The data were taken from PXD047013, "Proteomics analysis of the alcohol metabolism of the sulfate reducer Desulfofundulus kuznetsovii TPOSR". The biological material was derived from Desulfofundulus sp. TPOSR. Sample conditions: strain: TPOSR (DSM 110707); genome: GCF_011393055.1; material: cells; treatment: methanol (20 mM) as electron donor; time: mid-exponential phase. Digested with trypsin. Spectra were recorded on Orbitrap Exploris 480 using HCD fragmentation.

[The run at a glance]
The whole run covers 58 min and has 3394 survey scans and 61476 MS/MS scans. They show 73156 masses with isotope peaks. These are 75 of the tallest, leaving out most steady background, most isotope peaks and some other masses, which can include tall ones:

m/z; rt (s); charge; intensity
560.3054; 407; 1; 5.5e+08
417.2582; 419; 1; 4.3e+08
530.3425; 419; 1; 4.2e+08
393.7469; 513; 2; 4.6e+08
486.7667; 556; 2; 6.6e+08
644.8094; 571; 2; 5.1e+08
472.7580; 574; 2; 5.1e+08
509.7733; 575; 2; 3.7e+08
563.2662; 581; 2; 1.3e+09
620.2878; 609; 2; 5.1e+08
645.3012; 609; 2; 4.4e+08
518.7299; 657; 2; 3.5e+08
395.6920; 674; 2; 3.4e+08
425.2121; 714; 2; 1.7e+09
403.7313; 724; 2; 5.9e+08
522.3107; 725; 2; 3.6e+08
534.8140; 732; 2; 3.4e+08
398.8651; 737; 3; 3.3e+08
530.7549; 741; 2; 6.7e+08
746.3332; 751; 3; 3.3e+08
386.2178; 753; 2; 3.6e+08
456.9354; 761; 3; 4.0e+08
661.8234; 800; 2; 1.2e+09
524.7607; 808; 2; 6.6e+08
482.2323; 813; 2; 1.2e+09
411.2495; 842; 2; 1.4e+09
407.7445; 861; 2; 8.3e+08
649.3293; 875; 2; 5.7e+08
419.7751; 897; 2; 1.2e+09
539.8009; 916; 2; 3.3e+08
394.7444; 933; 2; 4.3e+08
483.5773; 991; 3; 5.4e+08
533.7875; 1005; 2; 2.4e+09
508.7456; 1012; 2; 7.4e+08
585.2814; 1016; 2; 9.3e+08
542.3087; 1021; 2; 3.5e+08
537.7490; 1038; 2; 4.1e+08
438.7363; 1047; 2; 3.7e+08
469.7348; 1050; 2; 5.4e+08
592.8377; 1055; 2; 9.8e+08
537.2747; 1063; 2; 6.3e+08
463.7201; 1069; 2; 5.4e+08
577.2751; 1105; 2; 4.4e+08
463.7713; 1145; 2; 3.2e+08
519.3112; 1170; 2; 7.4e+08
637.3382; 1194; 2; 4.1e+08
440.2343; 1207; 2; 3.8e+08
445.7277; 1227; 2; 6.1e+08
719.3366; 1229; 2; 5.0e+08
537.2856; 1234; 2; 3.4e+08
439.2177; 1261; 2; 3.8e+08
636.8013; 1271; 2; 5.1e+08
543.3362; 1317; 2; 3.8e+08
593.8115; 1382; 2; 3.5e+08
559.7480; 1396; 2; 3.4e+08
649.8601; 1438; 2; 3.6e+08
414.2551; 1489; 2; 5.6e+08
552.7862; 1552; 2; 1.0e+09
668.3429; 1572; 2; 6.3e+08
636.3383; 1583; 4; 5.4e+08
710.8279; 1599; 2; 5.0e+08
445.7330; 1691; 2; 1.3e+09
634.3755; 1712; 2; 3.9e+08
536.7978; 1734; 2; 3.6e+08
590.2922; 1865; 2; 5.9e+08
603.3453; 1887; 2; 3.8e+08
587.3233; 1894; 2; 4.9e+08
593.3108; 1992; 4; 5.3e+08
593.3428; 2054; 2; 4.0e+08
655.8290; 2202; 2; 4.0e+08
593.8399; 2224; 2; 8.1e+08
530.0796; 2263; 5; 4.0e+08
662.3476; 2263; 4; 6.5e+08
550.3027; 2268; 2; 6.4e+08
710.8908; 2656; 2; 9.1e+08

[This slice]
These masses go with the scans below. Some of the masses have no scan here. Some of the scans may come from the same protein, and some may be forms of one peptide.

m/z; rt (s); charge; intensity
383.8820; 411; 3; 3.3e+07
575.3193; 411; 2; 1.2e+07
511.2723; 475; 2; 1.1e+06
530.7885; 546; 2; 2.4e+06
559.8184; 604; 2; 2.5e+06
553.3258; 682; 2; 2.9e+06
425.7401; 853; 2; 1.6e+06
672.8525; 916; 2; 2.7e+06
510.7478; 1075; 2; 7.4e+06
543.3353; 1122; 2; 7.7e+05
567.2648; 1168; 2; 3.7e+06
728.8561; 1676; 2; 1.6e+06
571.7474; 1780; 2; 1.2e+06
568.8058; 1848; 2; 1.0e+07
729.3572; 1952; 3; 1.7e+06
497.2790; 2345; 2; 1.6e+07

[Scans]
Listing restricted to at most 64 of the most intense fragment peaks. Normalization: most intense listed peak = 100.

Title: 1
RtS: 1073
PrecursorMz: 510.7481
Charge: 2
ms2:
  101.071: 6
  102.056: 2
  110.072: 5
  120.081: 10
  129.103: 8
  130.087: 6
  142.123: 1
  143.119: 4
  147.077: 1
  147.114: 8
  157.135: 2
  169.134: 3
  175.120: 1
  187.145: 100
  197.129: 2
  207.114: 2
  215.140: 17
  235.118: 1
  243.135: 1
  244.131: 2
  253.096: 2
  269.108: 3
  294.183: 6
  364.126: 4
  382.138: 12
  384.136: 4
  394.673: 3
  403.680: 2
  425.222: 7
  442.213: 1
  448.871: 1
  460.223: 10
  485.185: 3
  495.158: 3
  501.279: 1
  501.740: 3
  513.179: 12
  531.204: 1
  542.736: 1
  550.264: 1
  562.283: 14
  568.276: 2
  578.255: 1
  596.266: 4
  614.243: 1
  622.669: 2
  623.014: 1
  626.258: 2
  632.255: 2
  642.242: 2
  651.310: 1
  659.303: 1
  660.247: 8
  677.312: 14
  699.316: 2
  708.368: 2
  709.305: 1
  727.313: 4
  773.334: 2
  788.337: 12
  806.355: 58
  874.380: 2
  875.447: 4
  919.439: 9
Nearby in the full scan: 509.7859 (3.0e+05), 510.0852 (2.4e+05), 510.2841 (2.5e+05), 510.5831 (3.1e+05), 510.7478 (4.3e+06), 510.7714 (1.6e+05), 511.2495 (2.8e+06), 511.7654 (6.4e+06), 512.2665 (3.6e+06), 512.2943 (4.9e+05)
Shortlist:
- TLEDHMFK, 0.99
Matched peaks: 147.114 (y1), 294.183 (y2), 425.222 (y3), 562.283 (y4), 677.312 (y5), 806.355 (y6), 403.680 (y6^2), 919.439 (y7), 460.223 (y7^2), 215.140 (b2), 596.266 (b5), 727.313 (b6), 874.380 (b7), 129.103 (y1-18), 130.087 (y1-17), 659.303 (y5-18), 788.337 (y6-18), 394.673 (y6-18^2), 197.129 (b2-18), 578.255 (b5-18), 709.305 (b6-18), 187.145 (a2), 568.276 (a5), 699.316 (a6), 501.740 (p-18^2), 243.135 (int(LE)), 253.096 (int(DH)), 269.108 (int(HM)), 364.126 (int(EDH-18)), 382.138 (int(EDH)), 384.136 (int(DHM)), 513.179 (int(EDHM)), 531.204 (int(DHMF)), 102.056 (imm. E), 110.072 (imm. H), 120.081 (imm. F)

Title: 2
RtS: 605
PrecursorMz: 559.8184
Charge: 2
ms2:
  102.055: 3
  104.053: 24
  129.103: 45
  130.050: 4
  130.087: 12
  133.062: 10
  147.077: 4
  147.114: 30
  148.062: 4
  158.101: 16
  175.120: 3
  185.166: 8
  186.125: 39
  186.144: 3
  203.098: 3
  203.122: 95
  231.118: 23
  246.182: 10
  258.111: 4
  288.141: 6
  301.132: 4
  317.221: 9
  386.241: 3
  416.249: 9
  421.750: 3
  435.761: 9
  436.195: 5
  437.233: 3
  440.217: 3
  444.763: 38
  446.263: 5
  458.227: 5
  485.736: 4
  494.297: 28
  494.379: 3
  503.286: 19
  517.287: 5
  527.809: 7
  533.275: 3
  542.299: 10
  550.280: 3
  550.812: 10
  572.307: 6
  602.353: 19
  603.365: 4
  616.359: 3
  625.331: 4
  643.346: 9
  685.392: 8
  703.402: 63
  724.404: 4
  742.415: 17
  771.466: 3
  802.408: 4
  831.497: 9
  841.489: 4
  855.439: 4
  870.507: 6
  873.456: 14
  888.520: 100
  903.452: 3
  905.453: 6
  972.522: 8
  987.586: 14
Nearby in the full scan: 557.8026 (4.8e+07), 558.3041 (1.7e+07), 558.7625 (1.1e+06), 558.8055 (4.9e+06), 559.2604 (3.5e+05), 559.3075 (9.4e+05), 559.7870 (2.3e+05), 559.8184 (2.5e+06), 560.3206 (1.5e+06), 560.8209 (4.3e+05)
Shortlist:
- MVGKTVGEAVK, 0.99
Matched peaks: 147.114 (y1), 246.182 (y2), 317.221 (y3), 446.263 (y4), 503.286 (y5), 602.353 (y6), 703.402 (y7), 831.497 (y8), 416.249 (y8^2), 888.520 (y9), 444.763 (y9^2), 987.586 (y10), 494.297 (y10^2), 231.118 (b2), 288.141 (b3), 517.287 (b5), 616.359 (b6), 802.408 (b8), 873.456 (b9), 437.233 (b9^2), 972.522 (b10), 129.103 (y1-18), 130.087 (y1-17), 685.392 (y7-18), 870.507 (y9-18), 435.761 (y9-18^2), 855.439 (b9-18), 203.122 (a2), 550.812 (p-18^2), 186.125 (int(GK)), 258.111 (int(GEA)), 386.241 (int(VGKT)), 102.055 (imm. E), 104.053 (imm. M)

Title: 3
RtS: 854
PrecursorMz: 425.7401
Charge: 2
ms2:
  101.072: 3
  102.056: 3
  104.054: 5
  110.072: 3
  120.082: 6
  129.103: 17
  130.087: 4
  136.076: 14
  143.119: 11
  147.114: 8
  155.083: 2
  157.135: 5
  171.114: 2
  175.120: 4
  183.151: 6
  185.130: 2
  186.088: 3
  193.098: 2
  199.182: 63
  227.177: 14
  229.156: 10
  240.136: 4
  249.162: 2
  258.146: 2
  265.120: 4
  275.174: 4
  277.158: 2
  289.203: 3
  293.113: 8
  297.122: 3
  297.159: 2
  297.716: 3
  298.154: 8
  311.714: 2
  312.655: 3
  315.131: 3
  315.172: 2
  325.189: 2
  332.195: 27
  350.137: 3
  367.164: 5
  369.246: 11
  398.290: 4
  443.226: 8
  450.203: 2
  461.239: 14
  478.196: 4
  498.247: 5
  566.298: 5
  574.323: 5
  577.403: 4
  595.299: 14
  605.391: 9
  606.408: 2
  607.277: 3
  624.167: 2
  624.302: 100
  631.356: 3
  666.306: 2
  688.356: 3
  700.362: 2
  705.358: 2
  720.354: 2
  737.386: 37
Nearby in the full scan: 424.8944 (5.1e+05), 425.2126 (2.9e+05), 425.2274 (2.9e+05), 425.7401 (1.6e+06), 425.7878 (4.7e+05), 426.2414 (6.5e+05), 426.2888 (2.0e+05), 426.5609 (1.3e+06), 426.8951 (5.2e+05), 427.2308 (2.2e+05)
Shortlist:
- LLYEGQK, 0.99
Matched peaks: 147.114 (y1), 275.174 (y2), 332.195 (y3), 461.239 (y4), 624.302 (y5), 312.655 (y5^2), 737.386 (y6), 227.177 (b2), 129.103 (y1-18), 130.087 (y1-17), 258.146 (y2-17), 315.172 (y3-17), 443.226 (y4-18), 607.277 (y5-17), 720.354 (y6-17), 199.182 (a2), 186.088 (int(GQ)), 249.162 (int(LY-28)), 265.120 (int(YE-28)), 277.158 (int(LY)), 293.113 (int(YE)), 297.122 (int(EGQ-18)), 315.131 (int(EGQ)), 350.137 (int(YEG)), 478.196 (int(YEGQ)), 101.072 (imm. Q), 102.056 (imm. E), 136.076 (imm. Y)

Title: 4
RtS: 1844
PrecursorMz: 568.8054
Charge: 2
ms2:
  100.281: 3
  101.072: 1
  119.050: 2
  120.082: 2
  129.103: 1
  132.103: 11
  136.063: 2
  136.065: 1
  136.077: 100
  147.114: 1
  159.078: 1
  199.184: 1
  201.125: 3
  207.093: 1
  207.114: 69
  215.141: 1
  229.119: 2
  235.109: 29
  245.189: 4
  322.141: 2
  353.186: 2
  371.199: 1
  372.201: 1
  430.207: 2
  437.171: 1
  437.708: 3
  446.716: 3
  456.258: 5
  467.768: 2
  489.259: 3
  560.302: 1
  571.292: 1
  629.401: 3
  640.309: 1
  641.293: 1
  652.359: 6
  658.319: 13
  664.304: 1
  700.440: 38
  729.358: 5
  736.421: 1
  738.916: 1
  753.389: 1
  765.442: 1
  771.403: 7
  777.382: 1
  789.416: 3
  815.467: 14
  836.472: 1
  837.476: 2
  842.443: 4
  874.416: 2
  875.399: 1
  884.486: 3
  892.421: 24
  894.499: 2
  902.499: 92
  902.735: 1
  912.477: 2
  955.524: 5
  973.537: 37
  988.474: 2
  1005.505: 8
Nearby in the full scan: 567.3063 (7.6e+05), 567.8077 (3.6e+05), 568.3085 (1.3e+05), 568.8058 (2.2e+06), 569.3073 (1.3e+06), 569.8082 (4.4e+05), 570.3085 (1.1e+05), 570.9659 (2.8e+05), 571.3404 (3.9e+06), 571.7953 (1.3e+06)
Shortlist:
- YASDARLDLL, 0.99
Matched peaks: 132.103 (y1), 245.189 (y2), 629.401 (y5), 700.440 (y6), 815.467 (y7), 902.499 (y8), 973.537 (y9), 235.109 (b2), 322.141 (b3), 437.171 (b4), 664.304 (b6), 892.421 (b8), 446.716 (b8^2), 1005.505 (b9), 884.486 (y8-18), 955.524 (y9-18), 874.416 (b8-18), 875.399 (b8-17), 437.708 (b8-18^2), 988.474 (b9-17), 207.114 (a2), 159.078 (int(AS)), 201.125 (int(LD-28)), 229.119 (int(LD)), 430.207 (int(SDAR)), 456.258 (int(DARL)), 136.077 (imm. Y)

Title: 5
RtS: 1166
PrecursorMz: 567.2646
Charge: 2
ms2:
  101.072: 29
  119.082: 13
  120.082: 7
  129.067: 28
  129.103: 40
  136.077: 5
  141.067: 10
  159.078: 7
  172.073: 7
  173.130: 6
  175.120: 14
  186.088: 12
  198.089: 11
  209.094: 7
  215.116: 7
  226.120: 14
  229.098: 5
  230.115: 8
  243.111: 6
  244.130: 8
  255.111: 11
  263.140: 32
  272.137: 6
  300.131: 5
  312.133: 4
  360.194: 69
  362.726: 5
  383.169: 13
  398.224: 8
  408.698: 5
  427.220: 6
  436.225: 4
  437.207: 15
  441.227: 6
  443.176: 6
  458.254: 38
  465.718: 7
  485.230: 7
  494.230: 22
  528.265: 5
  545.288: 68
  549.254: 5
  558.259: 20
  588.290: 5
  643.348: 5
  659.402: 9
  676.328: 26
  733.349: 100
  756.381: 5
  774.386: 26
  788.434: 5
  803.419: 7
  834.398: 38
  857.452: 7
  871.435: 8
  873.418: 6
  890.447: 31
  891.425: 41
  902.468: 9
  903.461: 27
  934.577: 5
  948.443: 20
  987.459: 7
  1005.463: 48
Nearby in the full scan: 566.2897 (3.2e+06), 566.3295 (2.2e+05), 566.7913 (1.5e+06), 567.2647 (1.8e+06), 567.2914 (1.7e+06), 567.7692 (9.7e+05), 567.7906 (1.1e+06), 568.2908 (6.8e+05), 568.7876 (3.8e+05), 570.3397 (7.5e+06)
Shortlist:
- GAGGGTGMSPWR, 0.99
Matched peaks: 175.120 (y1), 458.254 (y3), 545.288 (y4), 676.328 (y5), 733.349 (y6), 834.398 (y7), 891.425 (y8), 948.443 (y9), 1005.463 (y10), 129.067 (b2), 186.088 (b3), 243.111 (b4), 300.131 (b5), 441.227 (y3-17), 528.265 (y4-17), 408.698 (y7-18^2), 437.207 (y8-18^2), 465.718 (y9-18^2), 987.459 (y10-18), 494.230 (y10-18^2), 383.169 (b6-18), 101.072 (a2), 215.116 (a4), 272.137 (a5), 558.259 (p-18^2), 141.067 (int(GT-18)), 159.078 (int(GT)), 172.073 (int(GGG))

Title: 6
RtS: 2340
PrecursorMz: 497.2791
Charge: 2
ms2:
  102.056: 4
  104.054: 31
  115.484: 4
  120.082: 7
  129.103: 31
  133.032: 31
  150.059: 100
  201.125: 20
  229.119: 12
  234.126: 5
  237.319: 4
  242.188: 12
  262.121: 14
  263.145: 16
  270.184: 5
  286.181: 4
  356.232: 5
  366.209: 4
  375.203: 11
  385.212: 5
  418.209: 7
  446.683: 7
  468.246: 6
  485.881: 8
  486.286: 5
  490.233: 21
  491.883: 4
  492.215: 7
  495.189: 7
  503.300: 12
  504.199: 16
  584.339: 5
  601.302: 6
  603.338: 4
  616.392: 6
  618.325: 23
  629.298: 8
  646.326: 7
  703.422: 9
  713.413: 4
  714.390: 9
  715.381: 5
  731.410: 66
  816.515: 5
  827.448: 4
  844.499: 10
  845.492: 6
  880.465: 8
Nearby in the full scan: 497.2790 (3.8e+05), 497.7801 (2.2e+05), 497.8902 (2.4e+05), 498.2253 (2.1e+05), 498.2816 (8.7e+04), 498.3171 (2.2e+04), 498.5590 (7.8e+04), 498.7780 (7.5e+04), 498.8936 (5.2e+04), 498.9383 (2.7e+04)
Shortlist:
- IKNFLDIM, 0.99
Matched peaks: 150.059 (y1), 263.145 (y2), 880.465 (y7), 242.188 (b2), 356.232 (b3), 503.300 (b4), 616.392 (b5), 731.410 (b6), 366.209 (b6^2), 844.499 (b7), 714.390 (b6-17), 703.422 (a6), 201.125 (int(LD-28)), 229.119 (int(LD)), 234.126 (int(NF-28)), 262.121 (int(NF)), 375.203 (int(NFL)), 490.233 (int(NFLD)), 104.054 (imm. M), 120.082 (imm. F)

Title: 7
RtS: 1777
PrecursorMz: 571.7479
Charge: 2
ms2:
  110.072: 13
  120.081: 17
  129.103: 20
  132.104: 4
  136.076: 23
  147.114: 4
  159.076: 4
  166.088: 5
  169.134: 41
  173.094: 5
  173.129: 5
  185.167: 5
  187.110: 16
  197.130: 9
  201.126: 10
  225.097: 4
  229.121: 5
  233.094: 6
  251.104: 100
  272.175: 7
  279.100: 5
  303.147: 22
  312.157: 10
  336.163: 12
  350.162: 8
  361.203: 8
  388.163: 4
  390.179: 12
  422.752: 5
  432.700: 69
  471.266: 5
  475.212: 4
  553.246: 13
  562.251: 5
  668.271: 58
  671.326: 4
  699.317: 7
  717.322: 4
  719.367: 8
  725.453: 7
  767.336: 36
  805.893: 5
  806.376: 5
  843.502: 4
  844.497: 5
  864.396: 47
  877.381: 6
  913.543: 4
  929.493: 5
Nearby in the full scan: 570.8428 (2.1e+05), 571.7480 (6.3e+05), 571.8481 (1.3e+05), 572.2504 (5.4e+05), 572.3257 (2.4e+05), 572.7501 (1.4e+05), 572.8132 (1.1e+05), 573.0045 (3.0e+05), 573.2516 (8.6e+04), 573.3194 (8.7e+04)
Shortlist:
- DYPVDYSHF, 0.99
Matched peaks: 166.088 (y1), 303.147 (y2), 390.179 (y3), 553.246 (y4), 668.271 (y5), 767.336 (y6), 864.396 (y7), 432.700 (y7^2), 279.100 (b2), 251.104 (a2), 169.134 (int(PV-28)), 197.130 (int(PV)), 225.097 (int(SH)), 312.157 (int(PVD)), 388.163 (int(YSH)), 562.251 (int(PVDYS)), 699.317 (int(PVDYSH)), 110.072 (imm. H), 120.081 (imm. F), 136.076 (imm. Y)

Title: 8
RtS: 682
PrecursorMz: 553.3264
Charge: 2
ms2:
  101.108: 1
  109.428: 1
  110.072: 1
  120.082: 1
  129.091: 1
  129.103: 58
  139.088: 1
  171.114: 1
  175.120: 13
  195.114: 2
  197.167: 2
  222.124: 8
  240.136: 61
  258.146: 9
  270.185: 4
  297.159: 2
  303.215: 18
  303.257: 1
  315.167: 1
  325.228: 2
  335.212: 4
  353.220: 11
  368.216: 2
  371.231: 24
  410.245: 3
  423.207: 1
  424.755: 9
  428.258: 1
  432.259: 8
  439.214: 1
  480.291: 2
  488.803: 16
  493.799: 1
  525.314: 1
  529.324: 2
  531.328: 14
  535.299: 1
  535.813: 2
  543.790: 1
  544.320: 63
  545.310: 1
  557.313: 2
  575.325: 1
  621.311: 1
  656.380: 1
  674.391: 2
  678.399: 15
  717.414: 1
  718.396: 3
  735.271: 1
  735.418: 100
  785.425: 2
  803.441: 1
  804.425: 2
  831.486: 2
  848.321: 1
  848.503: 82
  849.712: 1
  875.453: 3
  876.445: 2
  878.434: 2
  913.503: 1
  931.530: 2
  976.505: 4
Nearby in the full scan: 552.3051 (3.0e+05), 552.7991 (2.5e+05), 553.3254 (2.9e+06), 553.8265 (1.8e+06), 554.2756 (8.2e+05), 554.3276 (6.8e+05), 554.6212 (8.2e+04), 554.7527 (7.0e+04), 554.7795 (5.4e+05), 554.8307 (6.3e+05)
Shortlist:
- EKIGFVEKR, 0.99
Matched peaks: 175.120 (y1), 303.215 (y2), 432.259 (y3), 531.328 (y4), 678.399 (y5), 735.418 (y6), 368.216 (y6^2), 848.503 (y7), 424.755 (y7^2), 488.803 (y8^2), 258.146 (b2), 371.231 (b3), 575.325 (b5), 674.391 (b6), 803.441 (b7), 931.530 (b8), 717.414 (y6-18), 718.396 (y6-17), 480.291 (y8-17^2), 240.136 (b2-18), 353.220 (b3-18), 410.245 (b4-18), 557.313 (b5-18), 656.380 (b6-18), 785.425 (b7-18), 544.320 (p-18^2), 171.114 (int(IG)), 101.108 (imm. K), 120.082 (imm. F)

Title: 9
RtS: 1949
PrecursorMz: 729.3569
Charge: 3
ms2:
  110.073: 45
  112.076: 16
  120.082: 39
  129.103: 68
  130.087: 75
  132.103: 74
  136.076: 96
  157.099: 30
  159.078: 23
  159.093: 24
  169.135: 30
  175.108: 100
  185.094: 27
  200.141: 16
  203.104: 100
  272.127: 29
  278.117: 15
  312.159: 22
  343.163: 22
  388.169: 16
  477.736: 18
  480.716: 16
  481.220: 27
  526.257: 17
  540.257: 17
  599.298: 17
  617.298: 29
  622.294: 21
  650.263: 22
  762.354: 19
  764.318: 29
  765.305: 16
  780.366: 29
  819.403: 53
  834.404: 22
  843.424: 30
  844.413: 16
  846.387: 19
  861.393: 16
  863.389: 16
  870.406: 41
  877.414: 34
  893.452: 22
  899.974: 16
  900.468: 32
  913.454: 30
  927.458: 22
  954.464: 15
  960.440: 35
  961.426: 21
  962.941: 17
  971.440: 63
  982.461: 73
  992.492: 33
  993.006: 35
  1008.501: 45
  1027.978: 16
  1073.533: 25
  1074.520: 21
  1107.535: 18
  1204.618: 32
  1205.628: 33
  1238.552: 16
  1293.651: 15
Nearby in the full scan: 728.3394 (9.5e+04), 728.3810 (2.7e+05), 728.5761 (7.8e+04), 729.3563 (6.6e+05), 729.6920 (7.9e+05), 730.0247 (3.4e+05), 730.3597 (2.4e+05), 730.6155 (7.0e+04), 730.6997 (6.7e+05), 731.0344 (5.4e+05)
Shortlist:
- TTSASQKDYPVDYSHFNIL, 0.90
Matched peaks: 132.103 (y1), 893.452 (y7), 1008.501 (y8), 1107.535 (y9), 1204.618 (y10), 913.454 (y15^2), 992.492 (y17^2), 203.104 (b2), 819.403 (b8), 982.461 (b9), 540.257 (b10^2), 971.440 (b17^2), 1027.978 (b18^2), 185.094 (b2-18), 272.127 (b3-18), 343.163 (b4-18), 962.941 (b17-17^2), 175.108 (a2), 954.464 (a9), 159.078 (int(SA)), 312.159 (int(PVD)), 110.073 (imm. H), 120.082 (imm. F), 136.076 (imm. Y), 1205.628 (y10 M+1)

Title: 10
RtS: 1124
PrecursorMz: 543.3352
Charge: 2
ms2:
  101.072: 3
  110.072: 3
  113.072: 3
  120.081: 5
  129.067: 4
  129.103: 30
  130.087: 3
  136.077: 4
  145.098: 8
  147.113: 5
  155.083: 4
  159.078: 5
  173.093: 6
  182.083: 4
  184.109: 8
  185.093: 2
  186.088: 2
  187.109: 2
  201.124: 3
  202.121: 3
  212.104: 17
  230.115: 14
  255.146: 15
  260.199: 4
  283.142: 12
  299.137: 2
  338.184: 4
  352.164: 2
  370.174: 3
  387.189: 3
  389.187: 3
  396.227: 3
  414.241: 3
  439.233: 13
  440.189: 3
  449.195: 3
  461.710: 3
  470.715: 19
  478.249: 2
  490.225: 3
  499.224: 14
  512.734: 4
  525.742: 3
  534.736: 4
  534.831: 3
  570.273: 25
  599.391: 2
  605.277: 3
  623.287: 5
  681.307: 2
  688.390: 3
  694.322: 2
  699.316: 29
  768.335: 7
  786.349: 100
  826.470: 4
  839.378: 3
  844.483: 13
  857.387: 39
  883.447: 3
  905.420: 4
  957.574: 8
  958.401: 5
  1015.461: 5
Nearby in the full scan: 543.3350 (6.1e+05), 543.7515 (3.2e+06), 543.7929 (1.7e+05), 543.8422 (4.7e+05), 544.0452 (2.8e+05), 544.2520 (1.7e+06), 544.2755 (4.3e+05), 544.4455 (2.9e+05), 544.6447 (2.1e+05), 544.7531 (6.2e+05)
Shortlist:
- KLGVEAVELK, 0.80
Matched peaks: 147.113 (y1), 260.199 (y2), 688.390 (y6), 844.483 (y8), 957.574 (y9), 826.470 (b8), 129.103 (y1-18), 130.087 (y1-17)

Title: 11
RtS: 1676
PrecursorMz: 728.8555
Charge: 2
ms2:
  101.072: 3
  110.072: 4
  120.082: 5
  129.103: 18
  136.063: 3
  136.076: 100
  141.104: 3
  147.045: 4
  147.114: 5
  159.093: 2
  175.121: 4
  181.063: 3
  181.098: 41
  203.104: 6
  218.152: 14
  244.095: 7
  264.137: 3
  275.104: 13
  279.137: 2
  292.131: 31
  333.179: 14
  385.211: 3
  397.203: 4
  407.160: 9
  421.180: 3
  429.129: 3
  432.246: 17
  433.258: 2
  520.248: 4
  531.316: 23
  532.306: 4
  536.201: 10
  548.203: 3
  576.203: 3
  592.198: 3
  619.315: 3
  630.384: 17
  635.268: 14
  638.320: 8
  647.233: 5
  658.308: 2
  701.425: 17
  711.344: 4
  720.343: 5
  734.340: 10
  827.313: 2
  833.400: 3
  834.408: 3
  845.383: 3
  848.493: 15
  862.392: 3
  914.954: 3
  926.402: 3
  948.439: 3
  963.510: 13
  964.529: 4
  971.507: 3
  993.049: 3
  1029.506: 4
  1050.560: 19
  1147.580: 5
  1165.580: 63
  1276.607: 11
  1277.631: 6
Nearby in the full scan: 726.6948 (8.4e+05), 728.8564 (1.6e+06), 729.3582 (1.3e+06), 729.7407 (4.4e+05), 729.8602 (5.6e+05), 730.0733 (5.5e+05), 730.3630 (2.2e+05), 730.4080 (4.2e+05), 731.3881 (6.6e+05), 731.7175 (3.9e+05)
Shortlist:
- YQDSDFAVVVDAK, 0.99
Matched peaks: 147.114 (y1), 218.152 (y2), 333.179 (y3), 432.246 (y4), 531.316 (y5), 630.384 (y6), 701.425 (y7), 848.493 (y8), 963.510 (y9), 1050.560 (y10), 1165.580 (y11), 292.131 (b2), 407.160 (b3), 827.313 (b7), 926.402 (b8), 129.103 (y1-18), 1147.580 (y11-18), 1276.607 (y12-17), 638.320 (y12-18^2), 275.104 (b2-17), 592.198 (b5-17), 264.137 (a2), 720.343 (p-17^2), 244.095 (int(QD)), 385.211 (int(VVDA)), 101.072 (imm. Q), 120.082 (imm. F), 136.076 (imm. Y)

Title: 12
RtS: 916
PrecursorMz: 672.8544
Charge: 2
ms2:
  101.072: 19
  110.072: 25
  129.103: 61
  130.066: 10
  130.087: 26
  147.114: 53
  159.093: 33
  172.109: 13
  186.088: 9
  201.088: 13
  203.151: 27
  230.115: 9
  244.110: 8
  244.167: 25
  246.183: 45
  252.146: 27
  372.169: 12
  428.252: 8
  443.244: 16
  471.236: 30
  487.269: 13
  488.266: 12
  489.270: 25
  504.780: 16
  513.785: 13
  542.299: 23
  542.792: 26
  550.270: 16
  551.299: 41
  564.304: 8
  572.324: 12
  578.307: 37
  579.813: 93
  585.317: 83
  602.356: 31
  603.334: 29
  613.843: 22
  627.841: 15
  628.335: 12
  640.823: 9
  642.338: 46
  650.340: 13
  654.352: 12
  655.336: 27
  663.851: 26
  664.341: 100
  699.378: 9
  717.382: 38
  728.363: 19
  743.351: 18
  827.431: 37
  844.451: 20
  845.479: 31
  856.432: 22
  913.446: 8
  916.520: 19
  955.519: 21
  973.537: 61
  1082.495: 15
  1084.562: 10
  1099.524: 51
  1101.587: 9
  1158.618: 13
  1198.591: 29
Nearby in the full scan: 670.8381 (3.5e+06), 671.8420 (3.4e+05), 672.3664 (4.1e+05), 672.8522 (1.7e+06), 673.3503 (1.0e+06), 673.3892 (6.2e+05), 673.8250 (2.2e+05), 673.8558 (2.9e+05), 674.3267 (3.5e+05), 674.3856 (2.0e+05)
Shortlist:
- WGQGAKDIGGEVK, 0.99
Matched peaks: 147.114 (y1), 246.183 (y2), 489.270 (y5), 602.356 (y6), 717.382 (y7), 845.479 (y8), 916.520 (y9), 973.537 (y10), 487.269 (y10^2), 1101.587 (y11), 551.299 (y11^2), 1158.618 (y12), 579.813 (y12^2), 244.110 (b2), 372.169 (b3), 743.351 (b7), 856.432 (b8), 1099.524 (b11), 550.270 (b11^2), 1198.591 (b12), 129.103 (y1-18), 130.087 (y1-17), 699.378 (y7-18), 955.519 (y10-18), 1084.562 (y11-17), 542.299 (y11-18^2), 542.792 (y11-17^2), 1082.495 (b11-17), 663.851 (p-18^2), 664.341 (p-17^2), 186.088 (int(GQ)), 428.252 (int(AKDI)), 101.072 (imm. Q), 159.093 (imm. W)

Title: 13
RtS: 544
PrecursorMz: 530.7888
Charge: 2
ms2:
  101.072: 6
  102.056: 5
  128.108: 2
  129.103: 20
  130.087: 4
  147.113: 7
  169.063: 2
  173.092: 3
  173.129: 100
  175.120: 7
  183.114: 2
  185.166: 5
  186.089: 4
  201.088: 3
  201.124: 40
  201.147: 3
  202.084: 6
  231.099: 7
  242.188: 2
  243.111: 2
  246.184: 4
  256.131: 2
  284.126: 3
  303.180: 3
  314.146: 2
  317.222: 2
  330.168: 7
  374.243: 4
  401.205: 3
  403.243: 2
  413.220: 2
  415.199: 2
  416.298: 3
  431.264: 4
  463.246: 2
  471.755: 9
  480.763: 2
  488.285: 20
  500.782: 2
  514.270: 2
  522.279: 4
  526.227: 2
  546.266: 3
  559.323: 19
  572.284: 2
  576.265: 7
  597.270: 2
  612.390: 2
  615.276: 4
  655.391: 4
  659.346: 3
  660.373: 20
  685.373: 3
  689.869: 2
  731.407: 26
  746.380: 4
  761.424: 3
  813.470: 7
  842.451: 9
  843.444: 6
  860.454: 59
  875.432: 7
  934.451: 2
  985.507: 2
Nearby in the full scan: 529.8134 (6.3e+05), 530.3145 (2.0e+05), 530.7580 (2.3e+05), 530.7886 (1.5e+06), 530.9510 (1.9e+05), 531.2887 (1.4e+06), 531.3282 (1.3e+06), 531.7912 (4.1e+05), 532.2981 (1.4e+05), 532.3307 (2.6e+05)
Shortlist:
- TVEATAGGGAVK, 0.99
Matched peaks: 147.113 (y1), 246.184 (y2), 317.222 (y3), 374.243 (y4), 431.264 (y5), 488.285 (y6), 559.323 (y7), 660.373 (y8), 731.407 (y9), 860.454 (y10), 201.124 (b2), 330.168 (b3), 401.205 (b4), 129.103 (y1-18), 130.087 (y1-17), 842.451 (y10-18), 471.755 (y11-17^2), 183.114 (b2-18), 173.129 (a2), 522.279 (p-17^2), 173.092 (int(AT)), 186.089 (int(AGG)), 201.088 (int(EA)), 243.111 (int(AGGG)), 102.056 (imm. E)

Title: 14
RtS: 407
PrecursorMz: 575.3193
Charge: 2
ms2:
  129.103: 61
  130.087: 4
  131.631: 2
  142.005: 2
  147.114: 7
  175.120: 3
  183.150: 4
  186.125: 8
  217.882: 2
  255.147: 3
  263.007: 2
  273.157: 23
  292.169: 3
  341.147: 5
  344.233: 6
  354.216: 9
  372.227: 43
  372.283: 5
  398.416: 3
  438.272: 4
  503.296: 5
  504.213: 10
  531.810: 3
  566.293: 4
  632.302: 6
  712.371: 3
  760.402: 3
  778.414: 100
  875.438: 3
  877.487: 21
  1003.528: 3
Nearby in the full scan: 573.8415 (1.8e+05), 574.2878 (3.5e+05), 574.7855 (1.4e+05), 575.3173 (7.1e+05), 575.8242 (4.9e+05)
Shortlist:
- SGKVPNEYKK, 0.99
Matched peaks: 147.114 (y1), 438.272 (y3), 778.414 (y6), 877.487 (y7), 503.296 (y8^2), 531.810 (y9^2), 273.157 (b3), 372.227 (b4), 292.169 (b6^2), 712.371 (b7), 875.438 (b8), 1003.528 (b9), 129.103 (y1-18), 130.087 (y1-17), 760.402 (y6-18), 255.147 (b3-18), 354.216 (b4-18), 566.293 (b6-17), 344.233 (a4), 186.125 (int(GK)), 341.147 (int(PNE)), 504.213 (int(PNEY))

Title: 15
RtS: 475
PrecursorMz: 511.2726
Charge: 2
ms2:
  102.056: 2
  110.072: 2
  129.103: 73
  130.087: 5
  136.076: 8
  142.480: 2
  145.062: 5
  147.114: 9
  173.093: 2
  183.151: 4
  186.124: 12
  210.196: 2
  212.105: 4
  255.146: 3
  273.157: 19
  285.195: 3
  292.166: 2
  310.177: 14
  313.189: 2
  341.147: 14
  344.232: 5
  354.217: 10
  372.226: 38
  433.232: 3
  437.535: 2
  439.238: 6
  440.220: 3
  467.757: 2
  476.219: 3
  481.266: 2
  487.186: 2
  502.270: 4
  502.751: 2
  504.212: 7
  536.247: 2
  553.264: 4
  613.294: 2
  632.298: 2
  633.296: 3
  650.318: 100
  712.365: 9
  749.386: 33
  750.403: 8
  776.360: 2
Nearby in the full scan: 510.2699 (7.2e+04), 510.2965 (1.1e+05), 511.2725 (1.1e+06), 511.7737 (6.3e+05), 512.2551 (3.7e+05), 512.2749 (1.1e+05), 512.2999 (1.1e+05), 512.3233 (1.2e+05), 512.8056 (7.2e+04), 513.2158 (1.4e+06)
Compared with scan 14, the neutral mass is about 128.09 Da lighter. The peaks in common include that scan's b3, b4, b6^2, b7 and y1. Moved by the same mass, divided by the ion's charge: scan 14's y3 to 310.177 (y2 here), y6 to 650.318 (y5 here), y7 to 749.386 (y6 here), y9^2 to 467.757 (y8^2 here).
Shortlist:
- SGKVPNEYK, 0.99
Matched peaks: 147.114 (y1), 310.177 (y2), 553.264 (y4), 650.318 (y5), 749.386 (y6), 467.757 (y8^2), 145.062 (b2), 273.157 (b3), 372.226 (b4), 292.166 (b6^2), 712.365 (b7), 129.103 (y1-18), 130.087 (y1-17), 633.296 (y5-17), 255.146 (b3-18), 354.217 (b4-18), 344.232 (a4), 502.270 (p-18^2), 186.124 (int(GK)), 212.105 (int(PN)), 285.195 (int(GKV)), 341.147 (int(PNE)), 504.212 (int(PNEY)), 102.056 (imm. E), 136.076 (imm. Y)

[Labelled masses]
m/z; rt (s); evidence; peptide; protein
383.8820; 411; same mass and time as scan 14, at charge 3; SGKVPNEYKK; Glutamate synthase domain-containing protein 2 (A0A1M6JKA8)
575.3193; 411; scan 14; SGKVPNEYKK; Glutamate synthase domain-containing protein 2 (A0A1M6JKA8)
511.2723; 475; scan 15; SGKVPNEYK; Glutamate synthase domain-containing protein 2 (A0A1M6JKA8)
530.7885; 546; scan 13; TVEATAGGGAVK; Nucleoid-associated protein SAMN02745219_02096 (A0A1M6HTV7)
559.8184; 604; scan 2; MVGKTVGEAVK; Glutamate synthase domain-containing protein 2 (A0A1M6JKA8)
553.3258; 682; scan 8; EKIGFVEKR; AAA domain-containing protein (A0A1M6IJX8)
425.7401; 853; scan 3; LLYEGQK; AAA domain-containing protein (A0A1M6IJX8)
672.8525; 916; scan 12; WGQGAKDIGGEVK; Glutamate synthase domain-containing protein 2 (A0A1M6JKA8)
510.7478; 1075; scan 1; TLEDHMFK; Glutamate synthase domain-containing protein 2 (A0A1M6JKA8)
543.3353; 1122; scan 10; KLGVEAVELK (uncertain); Glutamate synthase domain-containing protein 2 (A0A1M6JKA8), if the peptide is right
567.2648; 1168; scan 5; GAGGGTGMSPWR; Glutamate synthase domain-containing protein 2 (A0A1M6JKA8)
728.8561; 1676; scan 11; YQDSDFAVVVDAK; AAA domain-containing protein (A0A1M6IJX8)
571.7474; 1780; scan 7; DYPVDYSHF; Glutamate synthase domain-containing protein 2 (A0A1M6JKA8)
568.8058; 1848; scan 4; YASDARLDLL; Glutamate synthase domain-containing protein 2 (A0A1M6JKA8)
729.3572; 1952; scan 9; TTSASQKDYPVDYSHFNIL; Glutamate synthase domain-containing protein 2 (A0A1M6JKA8)
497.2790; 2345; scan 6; IKNFLDIM; AAA domain-containing protein (A0A1M6IJX8)

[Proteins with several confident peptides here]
- Scans 1, 2, 4, 5, 7, 9, 12, 14 and 15: 9 peptides of Glutamate synthase domain-containing protein 2 (SAMN02745219_02632, A0A1M6JKA8, Desulfofundulus thermosubterraneus). These scans cover residues 62-80, 221-233, 318-327, 331-342, 382-389 and 412-432 of its 526 residues. Scan 10 may belong here too.
- Scans 3, 6, 8 and 11: 4 peptides of AAA domain-containing protein (SAMN02745219_02353, A0A1M6IJX8, Desulfofundulus thermosubterraneus). These scans cover residues 63-69, 141-161 and 181-189 of its 209 residues.